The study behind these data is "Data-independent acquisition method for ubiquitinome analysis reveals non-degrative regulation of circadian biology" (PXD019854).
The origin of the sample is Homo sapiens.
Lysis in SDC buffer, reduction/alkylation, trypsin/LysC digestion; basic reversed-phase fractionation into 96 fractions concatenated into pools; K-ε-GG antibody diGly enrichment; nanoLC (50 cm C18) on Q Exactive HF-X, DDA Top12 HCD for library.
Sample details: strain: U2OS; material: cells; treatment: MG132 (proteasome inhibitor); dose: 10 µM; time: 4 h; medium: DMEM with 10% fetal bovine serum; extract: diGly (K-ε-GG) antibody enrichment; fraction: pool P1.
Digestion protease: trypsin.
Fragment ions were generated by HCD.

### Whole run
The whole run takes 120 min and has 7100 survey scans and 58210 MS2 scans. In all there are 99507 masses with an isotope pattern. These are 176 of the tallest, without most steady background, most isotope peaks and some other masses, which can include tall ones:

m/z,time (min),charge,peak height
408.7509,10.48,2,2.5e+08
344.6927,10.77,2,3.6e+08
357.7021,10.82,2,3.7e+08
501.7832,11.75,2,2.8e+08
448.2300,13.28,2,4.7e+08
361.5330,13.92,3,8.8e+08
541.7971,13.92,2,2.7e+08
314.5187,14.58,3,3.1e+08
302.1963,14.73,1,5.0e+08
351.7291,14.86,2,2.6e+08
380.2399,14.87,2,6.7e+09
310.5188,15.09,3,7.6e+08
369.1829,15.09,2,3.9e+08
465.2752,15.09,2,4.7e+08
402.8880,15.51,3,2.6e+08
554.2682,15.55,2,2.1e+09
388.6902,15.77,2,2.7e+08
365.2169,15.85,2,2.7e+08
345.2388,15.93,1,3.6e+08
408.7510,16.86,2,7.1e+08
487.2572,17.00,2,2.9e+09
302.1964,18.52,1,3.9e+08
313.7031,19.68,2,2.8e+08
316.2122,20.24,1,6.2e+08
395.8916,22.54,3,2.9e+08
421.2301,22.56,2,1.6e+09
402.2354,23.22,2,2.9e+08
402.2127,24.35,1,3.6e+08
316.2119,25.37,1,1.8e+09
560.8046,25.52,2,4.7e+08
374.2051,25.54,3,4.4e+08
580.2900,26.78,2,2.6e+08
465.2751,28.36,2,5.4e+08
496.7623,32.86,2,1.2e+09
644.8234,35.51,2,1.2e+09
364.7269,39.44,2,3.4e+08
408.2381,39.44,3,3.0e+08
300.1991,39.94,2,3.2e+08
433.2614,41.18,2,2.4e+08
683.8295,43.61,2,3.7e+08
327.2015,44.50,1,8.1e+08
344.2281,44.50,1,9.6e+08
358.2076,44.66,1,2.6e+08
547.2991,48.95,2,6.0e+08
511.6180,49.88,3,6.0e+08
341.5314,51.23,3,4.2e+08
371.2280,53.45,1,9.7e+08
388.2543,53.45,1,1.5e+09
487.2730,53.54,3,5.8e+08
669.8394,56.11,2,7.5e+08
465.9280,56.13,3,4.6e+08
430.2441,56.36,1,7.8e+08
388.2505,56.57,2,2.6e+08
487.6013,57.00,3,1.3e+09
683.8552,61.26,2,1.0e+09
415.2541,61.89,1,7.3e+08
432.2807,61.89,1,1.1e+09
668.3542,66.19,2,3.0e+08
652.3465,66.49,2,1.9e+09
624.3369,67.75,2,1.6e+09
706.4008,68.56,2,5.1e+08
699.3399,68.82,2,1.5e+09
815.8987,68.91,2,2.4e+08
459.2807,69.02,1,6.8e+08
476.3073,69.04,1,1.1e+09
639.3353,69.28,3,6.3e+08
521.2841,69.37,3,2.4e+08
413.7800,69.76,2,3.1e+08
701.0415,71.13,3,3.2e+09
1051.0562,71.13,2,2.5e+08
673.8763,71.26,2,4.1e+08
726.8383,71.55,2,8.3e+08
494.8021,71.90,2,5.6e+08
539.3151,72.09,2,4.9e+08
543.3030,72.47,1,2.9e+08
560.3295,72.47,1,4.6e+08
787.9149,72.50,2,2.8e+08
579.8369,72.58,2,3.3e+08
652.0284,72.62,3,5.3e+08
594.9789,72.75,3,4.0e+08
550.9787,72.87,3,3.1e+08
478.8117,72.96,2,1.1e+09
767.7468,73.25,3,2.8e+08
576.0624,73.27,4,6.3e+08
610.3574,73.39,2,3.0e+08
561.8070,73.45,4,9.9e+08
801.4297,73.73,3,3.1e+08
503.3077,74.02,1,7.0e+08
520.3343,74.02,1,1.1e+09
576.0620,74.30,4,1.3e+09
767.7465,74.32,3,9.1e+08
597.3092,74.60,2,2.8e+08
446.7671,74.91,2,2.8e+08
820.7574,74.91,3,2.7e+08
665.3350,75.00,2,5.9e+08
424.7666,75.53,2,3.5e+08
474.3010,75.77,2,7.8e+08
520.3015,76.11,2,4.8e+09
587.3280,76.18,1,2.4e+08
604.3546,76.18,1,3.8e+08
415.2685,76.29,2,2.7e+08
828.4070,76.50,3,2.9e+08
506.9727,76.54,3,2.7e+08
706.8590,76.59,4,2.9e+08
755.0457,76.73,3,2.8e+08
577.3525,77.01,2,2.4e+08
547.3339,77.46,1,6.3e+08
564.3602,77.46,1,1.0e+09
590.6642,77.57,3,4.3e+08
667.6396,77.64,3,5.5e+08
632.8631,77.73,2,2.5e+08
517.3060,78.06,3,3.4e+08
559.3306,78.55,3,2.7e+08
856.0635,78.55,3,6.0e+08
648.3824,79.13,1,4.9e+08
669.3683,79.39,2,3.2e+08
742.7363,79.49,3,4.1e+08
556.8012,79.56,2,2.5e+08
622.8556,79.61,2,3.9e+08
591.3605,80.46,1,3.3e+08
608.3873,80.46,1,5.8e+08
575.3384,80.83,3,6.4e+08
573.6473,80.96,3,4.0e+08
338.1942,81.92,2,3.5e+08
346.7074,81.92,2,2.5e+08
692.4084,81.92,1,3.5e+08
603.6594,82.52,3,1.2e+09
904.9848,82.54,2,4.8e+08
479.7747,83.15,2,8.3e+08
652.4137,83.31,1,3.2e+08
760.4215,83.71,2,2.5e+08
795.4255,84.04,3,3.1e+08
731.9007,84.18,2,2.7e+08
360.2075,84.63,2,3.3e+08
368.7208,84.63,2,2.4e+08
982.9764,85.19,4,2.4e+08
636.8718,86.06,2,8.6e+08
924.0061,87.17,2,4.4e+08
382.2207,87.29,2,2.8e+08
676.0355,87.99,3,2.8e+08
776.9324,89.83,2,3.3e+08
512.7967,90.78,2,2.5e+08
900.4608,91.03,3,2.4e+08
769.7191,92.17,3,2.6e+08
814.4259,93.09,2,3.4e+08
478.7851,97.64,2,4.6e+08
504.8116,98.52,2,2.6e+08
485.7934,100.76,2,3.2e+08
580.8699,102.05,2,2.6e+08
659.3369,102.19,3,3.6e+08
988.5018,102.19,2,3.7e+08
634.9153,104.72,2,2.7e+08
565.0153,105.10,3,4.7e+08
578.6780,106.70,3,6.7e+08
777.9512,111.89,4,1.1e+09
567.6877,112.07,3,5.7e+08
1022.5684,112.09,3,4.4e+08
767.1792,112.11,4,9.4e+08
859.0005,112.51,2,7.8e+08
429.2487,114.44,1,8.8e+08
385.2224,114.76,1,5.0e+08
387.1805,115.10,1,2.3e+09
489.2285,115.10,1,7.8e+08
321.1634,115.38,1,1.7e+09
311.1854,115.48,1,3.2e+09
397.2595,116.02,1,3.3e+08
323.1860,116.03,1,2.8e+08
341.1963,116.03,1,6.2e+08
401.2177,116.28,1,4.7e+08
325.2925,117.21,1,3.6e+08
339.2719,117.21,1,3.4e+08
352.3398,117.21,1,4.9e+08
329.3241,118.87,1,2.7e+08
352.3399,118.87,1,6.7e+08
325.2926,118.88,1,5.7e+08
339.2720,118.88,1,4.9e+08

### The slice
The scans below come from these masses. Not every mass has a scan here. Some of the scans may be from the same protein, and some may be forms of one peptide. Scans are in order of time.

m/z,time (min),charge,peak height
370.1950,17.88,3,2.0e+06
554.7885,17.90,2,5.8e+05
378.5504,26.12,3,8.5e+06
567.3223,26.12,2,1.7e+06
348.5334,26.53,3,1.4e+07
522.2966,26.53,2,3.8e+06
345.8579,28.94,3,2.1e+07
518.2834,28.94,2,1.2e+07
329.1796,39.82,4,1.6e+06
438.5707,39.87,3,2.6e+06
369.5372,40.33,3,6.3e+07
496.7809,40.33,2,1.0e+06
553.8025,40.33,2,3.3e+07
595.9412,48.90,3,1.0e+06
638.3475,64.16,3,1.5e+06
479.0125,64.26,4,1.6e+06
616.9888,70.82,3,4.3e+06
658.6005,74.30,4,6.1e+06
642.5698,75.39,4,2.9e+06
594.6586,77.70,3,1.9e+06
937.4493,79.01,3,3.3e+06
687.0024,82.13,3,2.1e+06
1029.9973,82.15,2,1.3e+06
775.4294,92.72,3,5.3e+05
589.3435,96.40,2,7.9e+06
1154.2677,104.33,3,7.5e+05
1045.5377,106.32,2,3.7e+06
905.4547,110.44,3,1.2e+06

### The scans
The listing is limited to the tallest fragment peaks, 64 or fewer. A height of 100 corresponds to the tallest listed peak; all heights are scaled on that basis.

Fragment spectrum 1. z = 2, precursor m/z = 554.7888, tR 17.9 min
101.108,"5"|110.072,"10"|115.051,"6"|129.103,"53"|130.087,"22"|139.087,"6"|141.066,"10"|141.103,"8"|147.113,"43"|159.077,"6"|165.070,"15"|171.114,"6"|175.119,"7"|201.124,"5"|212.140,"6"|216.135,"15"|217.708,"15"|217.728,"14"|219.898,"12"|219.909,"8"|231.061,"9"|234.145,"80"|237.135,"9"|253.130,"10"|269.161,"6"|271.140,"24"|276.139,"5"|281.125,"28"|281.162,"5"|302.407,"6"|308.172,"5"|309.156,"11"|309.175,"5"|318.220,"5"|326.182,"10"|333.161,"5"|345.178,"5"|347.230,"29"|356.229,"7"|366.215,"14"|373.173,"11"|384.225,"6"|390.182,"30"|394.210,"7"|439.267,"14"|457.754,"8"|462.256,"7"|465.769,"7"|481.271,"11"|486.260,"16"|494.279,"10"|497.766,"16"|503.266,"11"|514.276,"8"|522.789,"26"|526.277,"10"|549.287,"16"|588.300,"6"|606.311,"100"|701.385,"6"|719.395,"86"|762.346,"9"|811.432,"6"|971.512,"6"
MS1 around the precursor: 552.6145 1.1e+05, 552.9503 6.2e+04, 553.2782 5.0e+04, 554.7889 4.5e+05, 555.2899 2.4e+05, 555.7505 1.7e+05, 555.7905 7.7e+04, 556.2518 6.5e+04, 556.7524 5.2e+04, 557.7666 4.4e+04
Rank 1: M(+15.99)K(+114.04)LGSDISK (99%)
Source protein: Helicase MOV-10 (MOV10, Q9HCE1)
Ion assignments: y6 at 606.311, y7 at 719.395, y2 at 234.145, y1-H2O at 129.103, y1 at 147.113, b2 at 390.182, y3 at 347.230, p-CH4SO^2 at 522.789, y1-NH3 at 130.087, y5 at 549.287, y2-H2O at 216.135, b3-CH4SO at 439.267, LGSD internal at 373.173, b3 at 503.266, y8^2 at 481.271, b2-CH4SO at 326.182, b6 at 762.346, y4 at 462.256, K(+114.04)L internal at 356.229, y7-H2O at 701.385, LG internal at 171.114, b7-CH4SO at 811.432, y6-H2O at 588.300, imm K at 101.108, IS internal at 201.124

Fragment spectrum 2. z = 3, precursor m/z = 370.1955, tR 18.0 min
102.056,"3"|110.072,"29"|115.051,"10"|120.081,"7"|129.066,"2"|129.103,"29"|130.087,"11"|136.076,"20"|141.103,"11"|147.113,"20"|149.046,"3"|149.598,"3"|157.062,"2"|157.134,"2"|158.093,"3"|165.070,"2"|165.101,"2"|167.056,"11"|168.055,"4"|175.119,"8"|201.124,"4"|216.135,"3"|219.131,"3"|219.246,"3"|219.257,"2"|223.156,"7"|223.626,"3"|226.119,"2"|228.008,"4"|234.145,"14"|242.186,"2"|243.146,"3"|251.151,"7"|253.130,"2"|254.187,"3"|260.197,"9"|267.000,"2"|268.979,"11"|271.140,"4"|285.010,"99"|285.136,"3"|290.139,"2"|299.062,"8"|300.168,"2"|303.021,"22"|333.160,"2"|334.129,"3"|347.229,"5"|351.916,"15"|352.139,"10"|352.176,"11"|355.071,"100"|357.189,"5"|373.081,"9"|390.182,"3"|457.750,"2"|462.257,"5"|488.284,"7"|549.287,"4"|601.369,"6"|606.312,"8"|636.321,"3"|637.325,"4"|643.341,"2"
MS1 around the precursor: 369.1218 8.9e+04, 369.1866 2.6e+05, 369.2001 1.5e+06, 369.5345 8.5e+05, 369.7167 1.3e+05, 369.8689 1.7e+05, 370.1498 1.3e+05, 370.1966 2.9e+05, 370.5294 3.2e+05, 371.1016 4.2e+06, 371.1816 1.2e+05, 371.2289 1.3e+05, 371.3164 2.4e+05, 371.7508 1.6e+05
Same neutral mass as scan 1, at another charge and at about the same time. Recurring here: that scan's b2, y1, y2, y3, y4, y5 and y6.
Rank 1: M(+15.99)K(+114.04)LGSDISK (90%)
Source protein: Helicase MOV-10 (MOV10, Q9HCE1)
Ion assignments: y1-H2O at 129.103, y1 at 147.113, y2 at 234.145, y1-NH3 at 130.087, y6 at 606.312, y3 at 347.229, y4 at 462.257, y5 at 549.287, y2-H2O at 216.135, b2 at 390.182

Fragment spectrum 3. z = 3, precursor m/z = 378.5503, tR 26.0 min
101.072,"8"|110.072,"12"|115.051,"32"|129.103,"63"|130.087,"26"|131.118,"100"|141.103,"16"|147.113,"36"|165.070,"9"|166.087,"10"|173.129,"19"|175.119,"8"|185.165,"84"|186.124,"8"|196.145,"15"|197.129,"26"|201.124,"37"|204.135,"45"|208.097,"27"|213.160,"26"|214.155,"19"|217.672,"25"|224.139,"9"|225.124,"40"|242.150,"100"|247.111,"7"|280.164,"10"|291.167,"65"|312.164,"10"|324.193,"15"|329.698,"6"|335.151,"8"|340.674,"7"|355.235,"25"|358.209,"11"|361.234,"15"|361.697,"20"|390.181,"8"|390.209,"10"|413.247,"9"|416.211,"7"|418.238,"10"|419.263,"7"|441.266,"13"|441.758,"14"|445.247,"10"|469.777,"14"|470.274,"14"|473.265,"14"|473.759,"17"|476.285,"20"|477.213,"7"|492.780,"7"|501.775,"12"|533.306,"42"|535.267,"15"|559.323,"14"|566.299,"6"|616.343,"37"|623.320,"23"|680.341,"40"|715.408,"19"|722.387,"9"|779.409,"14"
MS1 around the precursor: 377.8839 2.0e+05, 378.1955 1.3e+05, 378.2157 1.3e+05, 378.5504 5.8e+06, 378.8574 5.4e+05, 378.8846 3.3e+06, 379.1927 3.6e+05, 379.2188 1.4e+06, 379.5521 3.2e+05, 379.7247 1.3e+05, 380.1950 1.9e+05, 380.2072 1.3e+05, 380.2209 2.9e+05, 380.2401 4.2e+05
Rank 1: LQLVM(+15.99)K(+114.04)SGK (99%)
Source protein: Large ribosomal subunit protein eL30 (RPL30, P62888)
Ion assignments: b2 at 242.150, y3 at 291.167, y1-H2O at 129.103, y2 at 204.135, y4 at 533.306, b2-NH3 at 225.124, y5 at 680.341, y5-CH4SO at 616.343, y1 at 147.113, y1-NH3 at 130.087, b3 at 355.235, a2 at 214.155, y6-CH4SO at 715.408, y6 at 779.409, y8-H2O^2 at 501.775, y6-CH4SO^2 at 358.209, y6^2 at 390.209, b2-H2O at 224.139, imm Q at 101.072, y2-H2O at 186.124, y5^2 at 340.674, M(+15.99)K(+114.04)S internal at 477.213

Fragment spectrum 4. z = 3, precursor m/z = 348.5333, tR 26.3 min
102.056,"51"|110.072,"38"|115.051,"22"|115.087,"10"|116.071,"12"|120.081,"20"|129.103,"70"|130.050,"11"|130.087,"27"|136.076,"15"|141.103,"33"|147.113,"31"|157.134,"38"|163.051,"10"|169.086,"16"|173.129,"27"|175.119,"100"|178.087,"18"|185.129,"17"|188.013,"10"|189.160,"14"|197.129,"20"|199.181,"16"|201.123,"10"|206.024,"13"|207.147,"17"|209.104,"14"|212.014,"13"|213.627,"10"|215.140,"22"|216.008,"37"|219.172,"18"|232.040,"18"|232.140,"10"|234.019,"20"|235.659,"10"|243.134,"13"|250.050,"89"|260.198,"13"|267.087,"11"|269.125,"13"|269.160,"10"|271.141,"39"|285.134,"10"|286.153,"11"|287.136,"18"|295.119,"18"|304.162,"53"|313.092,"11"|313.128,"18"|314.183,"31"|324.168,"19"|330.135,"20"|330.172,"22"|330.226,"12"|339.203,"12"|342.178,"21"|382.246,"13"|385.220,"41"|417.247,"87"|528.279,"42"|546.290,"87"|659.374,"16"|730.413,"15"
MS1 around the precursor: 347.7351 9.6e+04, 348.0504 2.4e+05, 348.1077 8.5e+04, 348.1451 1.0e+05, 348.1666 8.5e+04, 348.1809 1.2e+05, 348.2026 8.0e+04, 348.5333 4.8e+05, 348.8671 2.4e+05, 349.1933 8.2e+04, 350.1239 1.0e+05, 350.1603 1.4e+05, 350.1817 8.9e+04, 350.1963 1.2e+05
Rank 1: AK(+114.04)ALELER (99%)
Source protein: Apolipoprotein L6 (APOL6, Q9BWW8)
Ion assignments: y1 at 175.119, y3 at 417.247, y4 at 546.290, y2 at 304.162, imm E at 102.056, y4-H2O at 528.279, b3 at 385.220, b2 at 314.183, y2-NH3 at 287.136, y5 at 659.374, y6 at 730.413, y2-H2O at 286.153

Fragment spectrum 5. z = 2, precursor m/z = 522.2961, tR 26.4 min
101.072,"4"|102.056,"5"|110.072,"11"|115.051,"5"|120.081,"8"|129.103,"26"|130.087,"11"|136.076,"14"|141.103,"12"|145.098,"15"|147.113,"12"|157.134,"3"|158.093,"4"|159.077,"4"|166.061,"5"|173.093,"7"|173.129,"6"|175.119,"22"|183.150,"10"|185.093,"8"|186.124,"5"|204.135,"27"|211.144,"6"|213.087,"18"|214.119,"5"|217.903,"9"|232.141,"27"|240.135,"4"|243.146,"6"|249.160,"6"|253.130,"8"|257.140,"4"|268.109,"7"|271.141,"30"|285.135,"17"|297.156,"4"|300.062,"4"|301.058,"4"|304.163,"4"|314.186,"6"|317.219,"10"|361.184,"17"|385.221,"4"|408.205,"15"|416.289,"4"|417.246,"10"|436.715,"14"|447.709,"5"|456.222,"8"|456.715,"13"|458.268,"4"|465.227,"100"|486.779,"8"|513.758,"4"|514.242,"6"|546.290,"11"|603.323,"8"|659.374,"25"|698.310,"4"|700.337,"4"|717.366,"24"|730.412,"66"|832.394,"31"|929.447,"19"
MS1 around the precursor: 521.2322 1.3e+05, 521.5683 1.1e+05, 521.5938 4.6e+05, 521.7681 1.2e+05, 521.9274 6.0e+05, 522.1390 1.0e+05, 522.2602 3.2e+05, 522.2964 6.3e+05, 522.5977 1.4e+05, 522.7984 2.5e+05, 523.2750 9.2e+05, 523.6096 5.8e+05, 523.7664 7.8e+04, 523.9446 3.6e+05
The same neutral mass as scan 4, at another charge and at about the same time. The peaks in common include that scan's b2, b3, y1, y2, y3, y4, y5 and y6.
Rank 1: AK(+114.04)ALELER (99%)
Source protein: Apolipoprotein L6 (APOL6, Q9BWW8)
Ion assignments: y6 at 730.412, y5 at 659.374, y1 at 175.119, y4 at 546.290, y3 at 417.246, y7^2 at 486.779, b2 at 314.186, imm E at 102.056, y1-NH3 at 158.093, b2-NH3 at 297.156, y2 at 304.163, b3 at 385.221

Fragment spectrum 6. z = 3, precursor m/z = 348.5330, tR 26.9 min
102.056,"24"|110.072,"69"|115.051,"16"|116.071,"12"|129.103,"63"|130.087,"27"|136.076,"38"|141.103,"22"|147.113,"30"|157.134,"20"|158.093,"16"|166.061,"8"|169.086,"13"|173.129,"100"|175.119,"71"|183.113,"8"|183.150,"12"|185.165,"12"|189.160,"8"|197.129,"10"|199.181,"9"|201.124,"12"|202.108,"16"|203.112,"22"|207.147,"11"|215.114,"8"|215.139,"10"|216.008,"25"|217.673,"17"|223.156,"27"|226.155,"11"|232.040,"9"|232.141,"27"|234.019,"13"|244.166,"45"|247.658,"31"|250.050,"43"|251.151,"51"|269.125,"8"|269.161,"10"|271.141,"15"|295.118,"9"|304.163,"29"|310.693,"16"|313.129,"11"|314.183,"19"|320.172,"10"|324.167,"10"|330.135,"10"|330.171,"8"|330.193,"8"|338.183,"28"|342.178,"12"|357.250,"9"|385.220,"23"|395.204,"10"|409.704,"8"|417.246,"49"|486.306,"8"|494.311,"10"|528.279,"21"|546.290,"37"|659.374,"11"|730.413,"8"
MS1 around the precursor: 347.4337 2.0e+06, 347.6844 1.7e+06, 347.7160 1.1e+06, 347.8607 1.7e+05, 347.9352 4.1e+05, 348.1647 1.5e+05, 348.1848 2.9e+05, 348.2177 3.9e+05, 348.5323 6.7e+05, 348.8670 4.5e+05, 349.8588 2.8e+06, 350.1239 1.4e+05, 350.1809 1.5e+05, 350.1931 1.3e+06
Same neutral mass as scan 5, at another charge and at about the same time. Recurring here: that scan's b2, b3, y1, y2, y3, y4, y5 and y6.
Rank 1: AK(+114.04)ALELER (99%)
Source protein: Apolipoprotein L6 (APOL6, Q9BWW8)
Ion assignments: y1 at 175.119, y3 at 417.246, y4 at 546.290, y2 at 304.163, imm E at 102.056, b3 at 385.220, y4-H2O at 528.279, b2 at 314.183, y1-NH3 at 158.093, y5 at 659.374, y6 at 730.413, y5^2 at 330.193

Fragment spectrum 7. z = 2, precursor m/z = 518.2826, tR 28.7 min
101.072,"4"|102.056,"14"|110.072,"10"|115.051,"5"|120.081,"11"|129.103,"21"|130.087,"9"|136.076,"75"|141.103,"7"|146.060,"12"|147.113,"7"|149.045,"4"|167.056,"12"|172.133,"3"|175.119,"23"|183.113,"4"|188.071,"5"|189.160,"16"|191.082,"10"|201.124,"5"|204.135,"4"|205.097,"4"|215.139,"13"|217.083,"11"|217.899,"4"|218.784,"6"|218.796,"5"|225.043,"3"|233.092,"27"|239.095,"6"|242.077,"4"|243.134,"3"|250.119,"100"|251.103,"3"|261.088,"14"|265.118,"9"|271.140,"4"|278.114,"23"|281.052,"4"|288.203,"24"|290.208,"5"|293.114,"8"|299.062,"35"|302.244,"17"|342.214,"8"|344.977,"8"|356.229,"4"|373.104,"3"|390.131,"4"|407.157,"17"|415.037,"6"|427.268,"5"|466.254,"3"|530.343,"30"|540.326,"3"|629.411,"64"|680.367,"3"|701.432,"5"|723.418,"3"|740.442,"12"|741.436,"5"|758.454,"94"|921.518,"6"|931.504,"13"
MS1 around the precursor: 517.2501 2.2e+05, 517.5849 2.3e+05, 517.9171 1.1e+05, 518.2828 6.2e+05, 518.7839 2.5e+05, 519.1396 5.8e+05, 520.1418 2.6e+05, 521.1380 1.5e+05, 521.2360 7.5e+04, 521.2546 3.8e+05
Rank 1: NYEVK(+114.04)LR (99%)
Source protein: Helicase MOV-10 (MOV10, Q9HCE1)
Ion assignments: a2 at 250.119, y5 at 758.454, imm Y at 136.076, y4 at 629.411, y3 at 530.343, y2 at 288.203, b2 at 278.114, y1 at 175.119, b3 at 407.157, imm E at 102.056, b2-NH3 at 261.088, y5-H2O at 740.442, YE-CO internal at 265.118, YE internal at 293.114, VK(+114.04) internal at 342.214, y6 at 921.518, K(+114.04)L internal at 356.229, b3-NH3 at 390.131

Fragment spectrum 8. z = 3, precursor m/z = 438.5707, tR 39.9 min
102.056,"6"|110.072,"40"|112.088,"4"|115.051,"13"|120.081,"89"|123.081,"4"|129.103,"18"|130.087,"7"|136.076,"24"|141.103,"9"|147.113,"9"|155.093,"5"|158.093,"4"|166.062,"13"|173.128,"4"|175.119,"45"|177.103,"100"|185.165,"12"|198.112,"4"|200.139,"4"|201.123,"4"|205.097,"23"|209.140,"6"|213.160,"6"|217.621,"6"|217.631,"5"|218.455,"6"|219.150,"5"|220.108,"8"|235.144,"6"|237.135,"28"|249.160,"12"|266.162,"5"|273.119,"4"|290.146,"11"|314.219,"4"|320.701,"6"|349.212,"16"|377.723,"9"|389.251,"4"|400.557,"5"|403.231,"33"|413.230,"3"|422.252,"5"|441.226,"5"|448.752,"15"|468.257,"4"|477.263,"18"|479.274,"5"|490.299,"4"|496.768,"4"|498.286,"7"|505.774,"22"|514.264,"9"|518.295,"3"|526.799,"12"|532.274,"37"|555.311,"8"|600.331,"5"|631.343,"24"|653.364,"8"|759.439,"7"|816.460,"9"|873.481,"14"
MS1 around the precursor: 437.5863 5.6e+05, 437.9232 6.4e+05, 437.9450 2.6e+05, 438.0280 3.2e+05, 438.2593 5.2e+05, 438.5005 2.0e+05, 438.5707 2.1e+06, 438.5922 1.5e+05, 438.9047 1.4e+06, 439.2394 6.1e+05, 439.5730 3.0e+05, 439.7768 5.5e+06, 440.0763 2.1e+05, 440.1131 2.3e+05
Rank 1: GFVHK(+114.04)VELDR (99%)
Source protein: Helicase MOV-10 (MOV10, Q9HCE1)
Ion assignments: a2 at 177.103, imm F at 120.081, y1 at 175.119, imm H at 110.072, y4 at 532.274, y3 at 403.231, VH internal at 237.135, y5 at 631.343, b2 at 205.097, y7^2 at 505.774, y6 at 873.481, y2 at 290.146, y4-H2O at 514.264, y8^2 at 555.311, imm E at 102.056, VH-CO internal at 209.140, b4 at 441.226, VHK(+114.04) internal at 479.274, y1-NH3 at 158.093, y7-H2O^2 at 496.768, y2-NH3 at 273.119, imm R-NH3 at 112.088, a4 at 413.230

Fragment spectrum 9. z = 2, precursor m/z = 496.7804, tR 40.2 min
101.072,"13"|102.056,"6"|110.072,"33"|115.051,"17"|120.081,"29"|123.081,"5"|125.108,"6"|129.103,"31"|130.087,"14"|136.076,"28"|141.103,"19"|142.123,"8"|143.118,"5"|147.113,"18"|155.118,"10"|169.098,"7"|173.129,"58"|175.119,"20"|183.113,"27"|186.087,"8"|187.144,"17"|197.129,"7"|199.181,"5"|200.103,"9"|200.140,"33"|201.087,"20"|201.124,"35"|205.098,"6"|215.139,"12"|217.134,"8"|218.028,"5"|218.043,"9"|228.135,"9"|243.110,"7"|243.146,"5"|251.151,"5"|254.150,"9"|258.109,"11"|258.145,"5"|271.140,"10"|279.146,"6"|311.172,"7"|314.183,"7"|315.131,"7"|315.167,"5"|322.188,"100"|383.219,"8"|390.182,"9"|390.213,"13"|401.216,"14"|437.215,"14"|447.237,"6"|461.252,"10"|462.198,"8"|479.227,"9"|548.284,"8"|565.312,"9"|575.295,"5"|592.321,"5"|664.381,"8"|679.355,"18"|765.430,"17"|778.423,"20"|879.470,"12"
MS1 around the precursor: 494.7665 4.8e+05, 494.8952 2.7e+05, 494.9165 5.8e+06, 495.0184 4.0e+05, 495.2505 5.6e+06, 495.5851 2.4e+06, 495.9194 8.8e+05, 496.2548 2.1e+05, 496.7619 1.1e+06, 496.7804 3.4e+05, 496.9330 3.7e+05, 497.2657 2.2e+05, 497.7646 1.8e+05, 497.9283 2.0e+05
Rank 1: NLTVKDFR (99%)
Source protein: Nuclear transcription factor Y subunit gamma (NFYC, Q13952)
Ion assignments: y2 at 322.188, a2 at 200.140, imm F at 120.081, y1 at 175.119, y6 at 765.430, b7-NH3^2 at 401.216, y3 at 437.215, y4 at 565.312, b2 at 228.135, y5 at 664.381, y4-NH3 at 548.284, y6^2 at 383.219, b3-H2O at 311.172

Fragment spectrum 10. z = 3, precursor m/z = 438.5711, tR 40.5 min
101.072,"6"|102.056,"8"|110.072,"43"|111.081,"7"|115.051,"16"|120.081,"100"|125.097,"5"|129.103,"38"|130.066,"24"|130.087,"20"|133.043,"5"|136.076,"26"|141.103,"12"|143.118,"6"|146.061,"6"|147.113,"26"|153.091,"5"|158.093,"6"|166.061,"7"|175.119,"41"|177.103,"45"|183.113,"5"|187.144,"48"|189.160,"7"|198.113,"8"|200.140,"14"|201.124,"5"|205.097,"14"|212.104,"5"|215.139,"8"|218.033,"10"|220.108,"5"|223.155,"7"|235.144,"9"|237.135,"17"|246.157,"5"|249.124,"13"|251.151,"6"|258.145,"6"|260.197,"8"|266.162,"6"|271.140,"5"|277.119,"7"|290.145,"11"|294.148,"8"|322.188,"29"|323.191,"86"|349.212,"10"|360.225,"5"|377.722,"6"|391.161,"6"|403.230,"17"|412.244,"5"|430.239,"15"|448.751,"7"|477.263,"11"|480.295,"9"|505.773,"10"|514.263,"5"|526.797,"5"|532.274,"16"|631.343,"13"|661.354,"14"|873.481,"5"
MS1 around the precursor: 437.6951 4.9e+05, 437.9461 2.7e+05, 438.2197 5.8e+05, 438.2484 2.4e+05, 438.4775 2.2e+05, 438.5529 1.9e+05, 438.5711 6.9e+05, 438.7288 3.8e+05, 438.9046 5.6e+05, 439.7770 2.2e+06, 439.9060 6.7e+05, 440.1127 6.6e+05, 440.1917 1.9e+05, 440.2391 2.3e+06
The same precursor as scan 8. Shared peaks include that scan's b2, y1, y2, y3, y4, y5, y6 and y7^2.
Rank 1: GFVHK(+114.04)VELDR (99%)
Source protein: Helicase MOV-10 (MOV10, Q9HCE1)
Ion assignments: imm F at 120.081, a2 at 177.103, imm H at 110.072, y1 at 175.119, y3 at 403.230, y4 at 532.274, b2 at 205.097, y5 at 631.343, y2 at 290.145, y7^2 at 505.773, imm E at 102.056, y1-NH3 at 158.093, y6 at 873.481, y4-H2O at 514.263

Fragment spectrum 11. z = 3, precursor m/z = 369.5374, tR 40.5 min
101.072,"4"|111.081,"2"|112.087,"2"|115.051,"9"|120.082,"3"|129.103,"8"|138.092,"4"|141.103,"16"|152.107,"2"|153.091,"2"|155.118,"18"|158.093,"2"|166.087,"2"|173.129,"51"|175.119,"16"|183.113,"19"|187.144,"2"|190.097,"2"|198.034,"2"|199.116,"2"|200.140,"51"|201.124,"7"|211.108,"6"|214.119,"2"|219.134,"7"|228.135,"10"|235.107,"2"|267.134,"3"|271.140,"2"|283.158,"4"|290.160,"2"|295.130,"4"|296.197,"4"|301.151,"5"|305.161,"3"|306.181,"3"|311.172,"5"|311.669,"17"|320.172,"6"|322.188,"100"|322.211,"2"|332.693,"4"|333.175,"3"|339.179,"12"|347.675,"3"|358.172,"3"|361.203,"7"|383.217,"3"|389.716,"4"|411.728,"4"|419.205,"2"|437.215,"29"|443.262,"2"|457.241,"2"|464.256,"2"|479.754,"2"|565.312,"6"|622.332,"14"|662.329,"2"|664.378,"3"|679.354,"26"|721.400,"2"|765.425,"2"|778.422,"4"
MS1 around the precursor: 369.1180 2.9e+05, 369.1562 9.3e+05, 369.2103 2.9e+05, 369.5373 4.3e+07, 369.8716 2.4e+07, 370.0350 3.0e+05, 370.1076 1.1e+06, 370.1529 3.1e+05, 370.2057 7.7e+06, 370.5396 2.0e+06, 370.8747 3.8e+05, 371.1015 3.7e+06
Compared with scan 9, the neutral mass is about 114.04 Da heavier. Shared peaks include scan 9's b2, y1, y2 and y3. Moved by the same mass: scan 9's y4 to 679.354, y5 to 778.422.
Rank 1: NLTVK(+114.04)DFR (99%)
Source protein: Nuclear transcription factor Y subunit gamma (NFYC, Q13952)
Ion assignments: y2 at 322.188, a2 at 200.140, TV-CO internal at 173.129, y3 at 437.215, y4 at 679.354, TV-H2O internal at 183.113, y1 at 175.119, b2 at 228.135, TV internal at 201.124, b2-NH3 at 211.108, b3-H2O at 311.172, y5 at 778.422, y5^2 at 389.716, K(+114.04)D internal at 358.172, imm F at 120.082, y2-NH3 at 305.161, y4-NH3 at 662.329, y1-NH3 at 158.093, TVK(+114.04) internal at 443.262, y3-H2O at 419.205, VK(+114.04)D internal at 457.241, imm R-NH3 at 112.087

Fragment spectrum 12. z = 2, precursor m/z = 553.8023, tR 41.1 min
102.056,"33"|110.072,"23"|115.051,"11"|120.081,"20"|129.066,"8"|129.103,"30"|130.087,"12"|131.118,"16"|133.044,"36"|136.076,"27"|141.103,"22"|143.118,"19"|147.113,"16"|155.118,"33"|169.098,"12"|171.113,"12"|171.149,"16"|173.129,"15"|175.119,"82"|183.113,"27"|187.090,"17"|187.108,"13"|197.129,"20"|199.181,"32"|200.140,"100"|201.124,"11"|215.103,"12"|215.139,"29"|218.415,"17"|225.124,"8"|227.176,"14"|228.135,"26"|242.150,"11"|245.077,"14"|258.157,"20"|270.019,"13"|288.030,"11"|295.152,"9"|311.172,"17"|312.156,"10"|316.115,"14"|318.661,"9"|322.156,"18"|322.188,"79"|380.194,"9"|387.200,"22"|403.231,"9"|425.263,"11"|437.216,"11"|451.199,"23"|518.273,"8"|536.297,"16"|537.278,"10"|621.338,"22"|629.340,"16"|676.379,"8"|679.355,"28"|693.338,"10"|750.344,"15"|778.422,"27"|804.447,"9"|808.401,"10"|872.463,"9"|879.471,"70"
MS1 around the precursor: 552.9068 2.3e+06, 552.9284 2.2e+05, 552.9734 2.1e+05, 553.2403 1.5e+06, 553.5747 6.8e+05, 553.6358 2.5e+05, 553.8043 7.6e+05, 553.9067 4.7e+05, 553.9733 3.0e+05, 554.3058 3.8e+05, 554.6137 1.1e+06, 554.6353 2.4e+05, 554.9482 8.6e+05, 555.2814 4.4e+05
Same neutral mass as scan 11, at another charge. The peaks in common include that scan's b2, y1, y2, y3, y4 and y5.
Rank 1: NLTVK(+114.04)DFR (99%)
Source protein: Nuclear transcription factor Y subunit gamma (NFYC, Q13952)
Ion assignments: a2 at 200.140, y1 at 175.119, y2 at 322.188, y6 at 879.471, y4 at 679.355, y5 at 778.422, b2 at 228.135, imm F at 120.081, b3-H2O at 311.172, y3 at 437.216, b3-NH3 at 312.156

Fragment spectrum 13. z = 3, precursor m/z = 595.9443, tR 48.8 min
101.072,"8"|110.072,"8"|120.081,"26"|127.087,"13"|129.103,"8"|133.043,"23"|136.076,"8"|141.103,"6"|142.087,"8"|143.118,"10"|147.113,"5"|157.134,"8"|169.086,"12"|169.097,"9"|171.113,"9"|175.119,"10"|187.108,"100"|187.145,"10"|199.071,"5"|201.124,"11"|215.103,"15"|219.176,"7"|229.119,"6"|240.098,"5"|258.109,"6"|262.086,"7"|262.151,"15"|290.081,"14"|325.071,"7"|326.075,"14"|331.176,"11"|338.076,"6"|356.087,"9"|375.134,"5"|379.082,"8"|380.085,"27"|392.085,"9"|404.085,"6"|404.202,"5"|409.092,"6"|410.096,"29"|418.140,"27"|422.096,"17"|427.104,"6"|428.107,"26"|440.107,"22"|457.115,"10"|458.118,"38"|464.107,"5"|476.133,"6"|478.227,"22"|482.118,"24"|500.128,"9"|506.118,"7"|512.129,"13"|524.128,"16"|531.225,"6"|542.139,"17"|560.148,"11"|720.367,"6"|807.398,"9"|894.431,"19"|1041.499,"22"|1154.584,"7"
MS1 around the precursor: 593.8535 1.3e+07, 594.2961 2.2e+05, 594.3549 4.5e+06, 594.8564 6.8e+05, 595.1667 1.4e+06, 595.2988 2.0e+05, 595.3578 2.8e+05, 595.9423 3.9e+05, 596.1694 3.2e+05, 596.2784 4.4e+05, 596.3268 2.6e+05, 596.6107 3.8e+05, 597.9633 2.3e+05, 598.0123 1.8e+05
Rank 1: DVC(+57.02)EQIFSSK(+114.04)SESR (99%)
Source protein: Reversion-inducing cysteine-rich protein with Kazal motifs (RECK, O95980)
Ion assignments: a2 at 187.108, C(+57.02)EQ internal at 418.140, imm F at 120.081, imm C(cam) at 133.043, y8 at 1041.499, y4 at 478.227, y7 at 894.431, y2 at 262.151, b2 at 215.103, y1 at 175.119, y6 at 807.398, imm Q at 101.072, y9 at 1154.584, y5 at 720.367, C(+57.02)EQI internal at 531.225, y6^2 at 404.202, b3 at 375.134

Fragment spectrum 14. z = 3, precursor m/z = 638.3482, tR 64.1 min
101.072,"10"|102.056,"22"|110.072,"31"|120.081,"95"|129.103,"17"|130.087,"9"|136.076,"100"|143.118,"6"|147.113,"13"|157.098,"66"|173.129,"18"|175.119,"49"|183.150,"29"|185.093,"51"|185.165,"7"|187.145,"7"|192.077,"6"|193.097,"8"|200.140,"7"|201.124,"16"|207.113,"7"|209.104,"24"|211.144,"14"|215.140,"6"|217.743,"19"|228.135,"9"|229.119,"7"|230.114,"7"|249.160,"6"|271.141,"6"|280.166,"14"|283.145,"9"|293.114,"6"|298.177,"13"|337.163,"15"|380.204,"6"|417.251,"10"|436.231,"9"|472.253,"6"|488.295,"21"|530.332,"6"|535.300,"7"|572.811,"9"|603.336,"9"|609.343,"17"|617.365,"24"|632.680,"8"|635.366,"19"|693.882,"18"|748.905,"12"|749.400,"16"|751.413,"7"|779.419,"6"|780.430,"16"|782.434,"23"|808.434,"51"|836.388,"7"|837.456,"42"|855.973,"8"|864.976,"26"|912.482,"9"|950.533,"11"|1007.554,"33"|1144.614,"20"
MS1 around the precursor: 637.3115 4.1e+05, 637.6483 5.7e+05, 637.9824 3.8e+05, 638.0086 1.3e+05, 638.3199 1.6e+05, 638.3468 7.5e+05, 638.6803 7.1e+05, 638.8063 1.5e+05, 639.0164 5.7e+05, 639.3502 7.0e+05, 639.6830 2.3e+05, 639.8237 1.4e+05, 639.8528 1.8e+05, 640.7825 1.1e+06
Rank 1: SPLTQK(+114.04)HGLGYSLLER (99%)
Source protein: Helicase MOV-10 (MOV10, Q9HCE1)
Ion assignments: imm Y at 136.076, a2 at 157.098, b2 at 185.093, y13^2 at 808.434, y1 at 175.119, y7 at 837.456, y9 at 1007.554, imm H at 110.072, PL-CO internal at 183.150, y14^2 at 864.976, y5 at 617.365, imm E at 102.056, y10 at 1144.614, SL-CO internal at 173.129, y11^2 at 693.882, SL internal at 201.124, y12-NH3^2 at 749.400, y6 at 780.430, PL internal at 211.144, b3-H2O at 280.166, b3 at 298.177, b13^2 at 748.905, y8 at 950.533, y3 at 417.251, imm Q at 101.072, GLG internal at 228.135, y10^2 at 572.811, y14-H2O^2 at 855.973, b6-H2O at 751.413, TQ internal at 230.114, LT-CO internal at 187.145, LT internal at 215.140, y4 at 530.332, K(+114.04)H internal at 380.204, TQK(+114.04) internal at 472.253

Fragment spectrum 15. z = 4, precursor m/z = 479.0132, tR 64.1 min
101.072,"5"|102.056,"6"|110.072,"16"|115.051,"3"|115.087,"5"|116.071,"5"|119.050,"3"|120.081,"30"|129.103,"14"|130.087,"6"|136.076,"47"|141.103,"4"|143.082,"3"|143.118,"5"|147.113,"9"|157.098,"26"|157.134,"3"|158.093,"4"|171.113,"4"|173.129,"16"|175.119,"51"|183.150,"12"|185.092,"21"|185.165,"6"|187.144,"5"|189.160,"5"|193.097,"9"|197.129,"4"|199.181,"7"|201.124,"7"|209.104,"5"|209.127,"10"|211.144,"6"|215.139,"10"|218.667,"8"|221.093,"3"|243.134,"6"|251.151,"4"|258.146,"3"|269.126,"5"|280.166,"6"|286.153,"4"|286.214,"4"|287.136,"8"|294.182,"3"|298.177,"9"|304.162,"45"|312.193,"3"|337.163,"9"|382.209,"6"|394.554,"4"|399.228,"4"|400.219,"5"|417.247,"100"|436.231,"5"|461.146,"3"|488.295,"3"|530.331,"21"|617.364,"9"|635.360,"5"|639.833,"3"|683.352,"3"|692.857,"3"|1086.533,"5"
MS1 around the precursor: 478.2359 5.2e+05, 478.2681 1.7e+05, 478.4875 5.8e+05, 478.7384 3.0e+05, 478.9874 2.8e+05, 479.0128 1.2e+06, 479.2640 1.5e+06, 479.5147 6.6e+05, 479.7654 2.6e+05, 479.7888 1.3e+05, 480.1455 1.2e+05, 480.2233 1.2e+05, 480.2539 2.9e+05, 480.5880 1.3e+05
The same neutral mass as scan 14, in a different charge state and at about the same time. Recurring here: that scan's b2, b3, y1, y3, y4 and y5.
Rank 1: SPLTQK(+114.04)HGLGYSLLER (99%)
Source protein: Helicase MOV-10 (MOV10, Q9HCE1)
Ion assignments: y3 at 417.247, y1 at 175.119, imm Y at 136.076, y2 at 304.162, a2 at 157.098, y4 at 530.331, b2 at 185.092, SL-CO internal at 173.129, imm H at 110.072, PL-CO internal at 183.150, y3^2 at 209.127, LT internal at 215.139, GY-CO internal at 193.097, b3 at 298.177, y5 at 617.364, y2-NH3 at 287.136, SL internal at 201.124, b3-H2O at 280.166, imm E at 102.056, y10^3 at 382.209, LE internal at 243.134, PL internal at 211.144, imm Q at 101.072, LT-CO internal at 187.144, GL-CO internal at 143.118, y3-NH3 at 400.219, y1-NH3 at 158.093, GL internal at 171.113, LT-H2O internal at 197.129, y2-H2O at 286.153, b4 at 399.228, GY internal at 221.093, PLT internal at 312.193, b12-H2O^2 at 683.352, PLT-H2O internal at 294.182, b11-H2O^2 at 639.833

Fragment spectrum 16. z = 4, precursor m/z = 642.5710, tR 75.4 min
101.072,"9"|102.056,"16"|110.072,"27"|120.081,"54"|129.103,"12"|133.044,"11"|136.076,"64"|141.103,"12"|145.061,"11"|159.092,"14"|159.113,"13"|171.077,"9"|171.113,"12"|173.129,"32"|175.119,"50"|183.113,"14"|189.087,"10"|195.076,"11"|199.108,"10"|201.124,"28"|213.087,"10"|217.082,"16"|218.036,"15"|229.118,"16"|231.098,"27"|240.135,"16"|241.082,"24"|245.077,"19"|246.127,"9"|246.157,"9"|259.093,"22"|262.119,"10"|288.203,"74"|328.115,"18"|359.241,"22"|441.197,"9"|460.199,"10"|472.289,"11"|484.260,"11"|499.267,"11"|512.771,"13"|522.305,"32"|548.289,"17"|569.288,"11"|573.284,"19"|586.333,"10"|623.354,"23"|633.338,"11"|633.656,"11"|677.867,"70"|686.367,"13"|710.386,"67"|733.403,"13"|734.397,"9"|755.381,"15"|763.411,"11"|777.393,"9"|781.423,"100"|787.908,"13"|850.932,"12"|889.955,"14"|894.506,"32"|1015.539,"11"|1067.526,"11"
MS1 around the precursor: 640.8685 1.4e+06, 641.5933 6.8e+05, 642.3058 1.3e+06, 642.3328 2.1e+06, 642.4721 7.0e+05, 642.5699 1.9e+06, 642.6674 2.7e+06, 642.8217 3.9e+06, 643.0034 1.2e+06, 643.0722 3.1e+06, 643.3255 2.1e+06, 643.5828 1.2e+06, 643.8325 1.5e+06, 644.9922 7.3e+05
Rank 1: GSLDESSLGFGYPK(+114.04)FISHQDIR (90%)
Source protein: TNF receptor-associated factor 4 (TRAF4, Q9BUZ4)
Ion assignments: y2 at 288.203, y10^2 at 677.867, imm Y at 136.076, imm F at 120.081, y1 at 175.119, imm H at 110.072, imm E at 102.056, b3-H2O at 240.135, y6 at 755.381, y14^2 at 889.955, y12^2 at 787.908, y8-H2O^2 at 499.267, y8 at 1015.539, b2 at 145.061, GFG internal at 262.119, imm Q at 101.072

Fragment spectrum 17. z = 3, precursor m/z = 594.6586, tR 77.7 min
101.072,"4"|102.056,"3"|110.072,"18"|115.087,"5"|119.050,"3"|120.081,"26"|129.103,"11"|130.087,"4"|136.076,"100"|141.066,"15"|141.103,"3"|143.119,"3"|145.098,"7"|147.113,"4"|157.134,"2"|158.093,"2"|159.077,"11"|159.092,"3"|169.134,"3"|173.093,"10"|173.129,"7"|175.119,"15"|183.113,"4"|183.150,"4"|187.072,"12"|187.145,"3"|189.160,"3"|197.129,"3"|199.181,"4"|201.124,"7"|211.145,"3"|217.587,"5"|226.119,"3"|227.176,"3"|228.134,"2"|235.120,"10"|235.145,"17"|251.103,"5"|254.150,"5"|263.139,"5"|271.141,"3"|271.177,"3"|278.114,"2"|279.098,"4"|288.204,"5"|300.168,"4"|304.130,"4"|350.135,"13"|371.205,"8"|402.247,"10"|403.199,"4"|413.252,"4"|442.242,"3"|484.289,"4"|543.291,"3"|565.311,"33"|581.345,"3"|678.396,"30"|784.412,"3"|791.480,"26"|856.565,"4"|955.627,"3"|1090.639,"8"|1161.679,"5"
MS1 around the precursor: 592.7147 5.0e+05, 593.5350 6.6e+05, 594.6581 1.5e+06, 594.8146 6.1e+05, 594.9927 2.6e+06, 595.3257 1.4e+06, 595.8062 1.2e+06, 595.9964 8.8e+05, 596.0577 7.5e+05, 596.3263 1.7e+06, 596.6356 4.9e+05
Rank 1: ADYVTAAGK(+114.04)IIYNLR (99%)
Source protein: Apolipoprotein L6 (APOL6, Q9BWW8)
Ion assignments: imm Y at 136.076, y4 at 565.311, y5 at 678.396, y6 at 791.480, YV-CO internal at 235.145, y1 at 175.119, b3 at 350.135, b2 at 187.072, a2 at 159.077, TA internal at 173.093, y3 at 402.247, y8 at 1090.639, AGK(+114.04) internal at 371.205, VT-CO internal at 173.129, TA-CO internal at 145.098, VT internal at 201.124, YV internal at 263.139, DY-CO internal at 251.103, y9 at 1161.679, y2 at 288.204, VT-H2O internal at 183.113, II-CO internal at 199.181, DY internal at 279.098, AGK(+114.04)I internal at 484.289, GK(+114.04) internal at 300.168, GK(+114.04)I internal at 413.252, y2-NH3 at 271.177, II internal at 227.176, y9^2 at 581.345, AAGK(+114.04) internal at 442.242, YN internal at 278.114, y1-NH3 at 158.093, NL internal at 228.134

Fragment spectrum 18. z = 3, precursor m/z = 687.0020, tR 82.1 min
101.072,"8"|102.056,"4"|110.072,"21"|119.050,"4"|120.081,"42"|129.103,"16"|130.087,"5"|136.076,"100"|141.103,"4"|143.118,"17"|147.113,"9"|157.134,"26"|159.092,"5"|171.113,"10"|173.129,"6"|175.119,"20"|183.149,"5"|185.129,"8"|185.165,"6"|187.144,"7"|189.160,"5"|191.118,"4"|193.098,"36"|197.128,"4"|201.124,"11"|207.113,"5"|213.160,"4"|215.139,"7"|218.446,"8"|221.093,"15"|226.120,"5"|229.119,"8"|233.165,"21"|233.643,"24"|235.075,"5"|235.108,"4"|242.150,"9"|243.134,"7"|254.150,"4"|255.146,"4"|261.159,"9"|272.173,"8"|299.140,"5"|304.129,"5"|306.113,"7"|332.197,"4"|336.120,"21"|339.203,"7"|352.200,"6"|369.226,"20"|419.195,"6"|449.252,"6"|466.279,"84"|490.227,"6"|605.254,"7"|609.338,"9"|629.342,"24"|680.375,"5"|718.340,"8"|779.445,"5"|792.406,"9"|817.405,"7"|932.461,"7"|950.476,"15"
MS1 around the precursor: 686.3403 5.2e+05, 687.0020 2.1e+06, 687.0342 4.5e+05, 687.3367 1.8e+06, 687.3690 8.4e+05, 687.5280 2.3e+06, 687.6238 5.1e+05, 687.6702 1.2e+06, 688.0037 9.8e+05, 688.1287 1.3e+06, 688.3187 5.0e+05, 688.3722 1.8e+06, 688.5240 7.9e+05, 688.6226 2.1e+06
Rank 1: GYDLELSM(+15.99)ALGTYYPPPR (99%)
Source protein: Helicase MOV-10 (MOV10, Q9HCE1)
Ion assignments: imm Y at 136.076, y4 at 466.279, a2 at 193.098, AL-CO internal at 157.134, y4^2 at 233.643, y5 at 629.342, b3 at 336.120, y1 at 175.119, y3 at 369.226, LG-CO internal at 143.118, b2 at 221.093, y8 at 950.476, LS internal at 201.124, LG internal at 171.113, ALG internal at 242.150, y6 at 792.406, DL internal at 229.119, AL internal at 185.129, y2 at 272.173, LE-CO internal at 215.139, LE internal at 243.134, SM(+15.99)A internal at 306.113, y8-H2O at 932.461, y4-NH3 at 449.252, y3-NH3 at 352.200, LS-CO internal at 173.129, LSM(+15.99)A internal at 419.195, SM(+15.99) internal at 235.075, imm E at 102.056, y2-NH3 at 255.146

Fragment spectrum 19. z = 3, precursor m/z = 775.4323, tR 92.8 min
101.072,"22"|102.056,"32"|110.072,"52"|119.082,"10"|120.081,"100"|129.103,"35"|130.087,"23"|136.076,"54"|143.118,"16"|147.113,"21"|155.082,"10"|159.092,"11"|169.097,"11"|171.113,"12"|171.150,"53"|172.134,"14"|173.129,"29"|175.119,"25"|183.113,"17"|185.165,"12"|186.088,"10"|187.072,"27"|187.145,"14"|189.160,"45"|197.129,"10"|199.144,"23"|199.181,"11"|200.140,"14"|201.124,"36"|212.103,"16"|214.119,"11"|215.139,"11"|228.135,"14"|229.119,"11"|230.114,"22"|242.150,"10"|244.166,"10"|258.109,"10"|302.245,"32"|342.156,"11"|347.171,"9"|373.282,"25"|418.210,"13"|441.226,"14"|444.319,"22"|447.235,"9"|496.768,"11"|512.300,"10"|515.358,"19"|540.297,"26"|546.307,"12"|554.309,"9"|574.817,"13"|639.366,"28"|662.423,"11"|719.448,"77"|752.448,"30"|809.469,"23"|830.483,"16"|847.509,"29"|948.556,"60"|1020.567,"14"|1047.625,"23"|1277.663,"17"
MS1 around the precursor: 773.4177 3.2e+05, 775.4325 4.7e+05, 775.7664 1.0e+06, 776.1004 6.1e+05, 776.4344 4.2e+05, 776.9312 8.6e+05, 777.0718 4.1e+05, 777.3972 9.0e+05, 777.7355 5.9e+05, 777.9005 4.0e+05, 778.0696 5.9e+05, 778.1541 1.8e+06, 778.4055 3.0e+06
Rank 1: no reliable match

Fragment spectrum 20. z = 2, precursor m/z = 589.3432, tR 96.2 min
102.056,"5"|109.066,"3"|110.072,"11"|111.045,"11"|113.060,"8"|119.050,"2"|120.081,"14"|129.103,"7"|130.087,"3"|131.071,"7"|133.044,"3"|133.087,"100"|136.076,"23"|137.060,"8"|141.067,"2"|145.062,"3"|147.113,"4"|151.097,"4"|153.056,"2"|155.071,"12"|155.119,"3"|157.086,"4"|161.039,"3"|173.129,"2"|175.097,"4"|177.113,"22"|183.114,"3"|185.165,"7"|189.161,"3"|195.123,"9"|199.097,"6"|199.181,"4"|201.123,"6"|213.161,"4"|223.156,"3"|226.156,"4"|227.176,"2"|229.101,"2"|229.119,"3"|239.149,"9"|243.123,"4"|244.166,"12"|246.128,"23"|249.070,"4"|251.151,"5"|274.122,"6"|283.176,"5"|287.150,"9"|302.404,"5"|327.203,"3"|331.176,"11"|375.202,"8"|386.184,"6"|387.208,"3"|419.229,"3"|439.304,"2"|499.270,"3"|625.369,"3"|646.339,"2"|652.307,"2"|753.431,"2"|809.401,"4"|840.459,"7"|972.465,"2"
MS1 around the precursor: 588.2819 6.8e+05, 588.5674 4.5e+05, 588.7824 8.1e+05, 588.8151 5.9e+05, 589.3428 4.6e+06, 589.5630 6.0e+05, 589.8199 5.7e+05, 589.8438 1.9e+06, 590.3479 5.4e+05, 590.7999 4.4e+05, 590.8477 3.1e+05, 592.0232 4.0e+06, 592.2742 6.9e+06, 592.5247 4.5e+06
Rank 1: no confident match

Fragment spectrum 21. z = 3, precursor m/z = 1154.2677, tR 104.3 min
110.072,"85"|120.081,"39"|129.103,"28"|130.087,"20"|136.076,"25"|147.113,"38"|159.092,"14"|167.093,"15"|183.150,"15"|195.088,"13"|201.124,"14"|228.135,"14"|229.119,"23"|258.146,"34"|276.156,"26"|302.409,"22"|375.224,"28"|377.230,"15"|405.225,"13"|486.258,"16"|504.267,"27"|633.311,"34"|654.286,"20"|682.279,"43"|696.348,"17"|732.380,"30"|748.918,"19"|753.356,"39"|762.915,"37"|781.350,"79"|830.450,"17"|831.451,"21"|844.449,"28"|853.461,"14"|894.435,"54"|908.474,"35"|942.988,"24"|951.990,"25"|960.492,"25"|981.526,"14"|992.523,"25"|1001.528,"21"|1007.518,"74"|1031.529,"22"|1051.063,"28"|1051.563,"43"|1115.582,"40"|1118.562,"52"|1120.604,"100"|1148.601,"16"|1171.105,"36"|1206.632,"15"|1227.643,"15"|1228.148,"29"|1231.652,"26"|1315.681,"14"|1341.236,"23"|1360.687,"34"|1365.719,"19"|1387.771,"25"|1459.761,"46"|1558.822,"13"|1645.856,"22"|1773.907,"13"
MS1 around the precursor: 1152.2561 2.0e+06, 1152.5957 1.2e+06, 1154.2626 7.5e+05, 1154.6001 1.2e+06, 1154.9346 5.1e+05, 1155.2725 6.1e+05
Rank 1: GGLSDDHVLILPIGHYQSVVELSAEVVEEVEK (99%)
Source protein: CWF19-like protein 1 (CWF19L1, Q69YN2)
Ion assignments: b11 at 1120.604, imm H at 110.072, b8 at 781.350, b10 at 1007.518, b9 at 894.435, y10 at 1118.562, y13 at 1459.761, b7 at 682.279, b20^2 M+1 at 1051.563, b21^2 at 1115.582, a8 at 753.356, y1 at 147.113, b15^2 at 762.915, y21^2 at 1171.105, b17^2 at 908.474, y2-H2O at 258.146, y12 at 1360.687, y5 at 633.311, y6 at 732.380, y22^2 M+1 at 1228.148, b16^2 at 844.449, y3 at 375.224, y1-H2O at 129.103, b20^2 at 1051.063, y4 at 504.267, y2 at 276.156, y11 at 1231.652, b19-H2O^2 at 992.523, b18^2 at 951.990, b14 at 1387.771, y8 at 960.492, imm Y at 136.076, b18-H2O^2 at 942.988, VE internal at 229.119, y15 at 1645.856, y9 at 1031.529, b19^2 at 1001.528, y7 at 831.451, y1-NH3 at 130.087, a7 at 654.286, PIGHYQ internal at 696.348, y4-H2O at 486.258, p-NH3^3 at 1148.601, GH-CO internal at 167.093, y22^2 at 1227.643, b23-H2O^2 at 1206.632, LS internal at 201.124, b25^2 at 1315.681, b3 at 228.135, y16 at 1773.907, PIGH internal at 405.225, GH internal at 195.088, y14 at 1558.822

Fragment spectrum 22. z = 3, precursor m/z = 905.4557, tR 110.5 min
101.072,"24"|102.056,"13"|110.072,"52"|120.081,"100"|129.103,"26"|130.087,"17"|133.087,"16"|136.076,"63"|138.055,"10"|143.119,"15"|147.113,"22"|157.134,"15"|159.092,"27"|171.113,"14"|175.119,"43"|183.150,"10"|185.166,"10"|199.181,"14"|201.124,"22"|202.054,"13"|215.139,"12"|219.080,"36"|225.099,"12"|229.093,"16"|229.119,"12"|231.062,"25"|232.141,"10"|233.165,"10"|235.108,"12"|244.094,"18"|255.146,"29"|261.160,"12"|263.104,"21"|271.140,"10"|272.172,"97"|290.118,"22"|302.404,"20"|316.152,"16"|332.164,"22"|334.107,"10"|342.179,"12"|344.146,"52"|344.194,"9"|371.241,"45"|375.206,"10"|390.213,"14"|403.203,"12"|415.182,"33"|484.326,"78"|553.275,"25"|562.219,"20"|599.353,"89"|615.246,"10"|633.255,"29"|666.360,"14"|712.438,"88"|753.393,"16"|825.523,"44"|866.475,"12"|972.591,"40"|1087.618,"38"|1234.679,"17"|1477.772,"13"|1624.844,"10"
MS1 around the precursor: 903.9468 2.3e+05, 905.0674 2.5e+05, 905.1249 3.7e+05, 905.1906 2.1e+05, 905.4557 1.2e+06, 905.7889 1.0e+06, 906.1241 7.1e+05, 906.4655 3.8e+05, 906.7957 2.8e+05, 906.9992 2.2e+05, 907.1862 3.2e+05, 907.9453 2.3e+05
Rank 1: N(+0.98)DIAM(+15.99)AITK(+114.04)FDQFDFLIDIVPR at M+1 (90%)
Source protein: Nuclear transcription factor Y subunit gamma (NFYC, Q13952)
Ion assignments: imm F at 120.081, y2 at 272.172, y5 at 599.353, y6 at 712.438, y4 at 484.326, b3 at 344.146, y3 at 371.241, y7 at 825.523, y1 at 175.119, y8 at 972.591, y9 at 1087.618, AM(+15.99) internal at 219.080, b4 at 415.182, b6 at 633.255, y2-NH3 at 255.146, b2 at 231.062, imm Q at 101.072, IAM(+15.99) internal at 332.164, AM(+15.99)A internal at 290.118, DI-CO internal at 201.124, FD internal at 263.104, b5 at 562.219, DQ internal at 244.094, y10 at 1234.679, a3 at 316.152, K(+114.04)F internal at 390.213, y12 at 1477.772, DI internal at 229.119, FL internal at 261.160, IT internal at 215.139, IAM(+15.99)A internal at 403.203, FD-CO internal at 235.108, y13 at 1624.844, FL-CO internal at 233.165, b6-H2O at 615.246, TK(+114.04) internal at 344.194

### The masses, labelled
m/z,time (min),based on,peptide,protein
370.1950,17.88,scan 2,M(+15.99)K(+114.04)LGSDISK,MOV10
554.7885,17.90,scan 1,M(+15.99)K(+114.04)LGSDISK,MOV10
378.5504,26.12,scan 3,LQLVM(+15.99)K(+114.04)SGK,RPL30
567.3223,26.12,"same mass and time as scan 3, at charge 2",LQLVM(+15.99)K(+114.04)SGK,RPL30
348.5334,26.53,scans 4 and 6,AK(+114.04)ALELER,APOL6
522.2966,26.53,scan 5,AK(+114.04)ALELER,APOL6
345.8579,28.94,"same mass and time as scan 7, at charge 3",NYEVK(+114.04)LR,MOV10
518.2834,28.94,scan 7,NYEVK(+114.04)LR,MOV10
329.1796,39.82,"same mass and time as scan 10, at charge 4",GFVHK(+114.04)VELDR,MOV10
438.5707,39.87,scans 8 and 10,GFVHK(+114.04)VELDR,MOV10
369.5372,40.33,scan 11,NLTVK(+114.04)DFR,NFYC
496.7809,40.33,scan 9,NLTVKDFR,NFYC
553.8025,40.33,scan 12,NLTVK(+114.04)DFR,NFYC
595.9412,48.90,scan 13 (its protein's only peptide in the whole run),DVC(+57.02)EQIFSSK(+114.04)SESR,RECK (rests on one peptide)
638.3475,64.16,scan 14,SPLTQK(+114.04)HGLGYSLLER,MOV10
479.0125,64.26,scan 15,SPLTQK(+114.04)HGLGYSLLER,MOV10
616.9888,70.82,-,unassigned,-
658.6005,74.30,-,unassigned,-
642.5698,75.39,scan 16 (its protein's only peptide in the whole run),GSLDESSLGFGYPK(+114.04)FISHQDIR,TRAF4 (rests on one peptide)
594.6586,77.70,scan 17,ADYVTAAGK(+114.04)IIYNLR,APOL6
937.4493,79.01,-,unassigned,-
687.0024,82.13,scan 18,GYDLELSM(+15.99)ALGTYYPPPR,MOV10
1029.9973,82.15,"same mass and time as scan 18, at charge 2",GYDLELSM(+15.99)ALGTYYPPPR,MOV10
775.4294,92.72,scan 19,unassigned,-
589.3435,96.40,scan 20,unassigned,-
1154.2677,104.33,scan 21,GGLSDDHVLILPIGHYQSVVELSAEVVEEVEK,CWF19L1
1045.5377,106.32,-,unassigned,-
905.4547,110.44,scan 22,N(+0.98)DIAM(+15.99)AITK(+114.04)FDQFDFLIDIVPR at M+1,NFYC

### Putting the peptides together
- Scans 1, 2, 7, 8, 10, 14, 15 and 18: 5 peptides of Helicase MOV-10 (MOV10, Q9HCE1). These scans cover residues 93-101, 282-299, 335-341, 415-424 and 690-705 of its 1003 residues.
- Scans 4, 5, 6 and 17: 2 peptides of Apolipoprotein L6 (APOL6, Q9BWW8). These scans cover residues 161-175 and 273-280 of its 343 residues.
- Scans 9, 11, 12 and 22: 2 peptides of Nuclear transcription factor Y subunit gamma (NFYC, Q13952). These scans cover residues 32-39 and 99-120 of its 458 residues.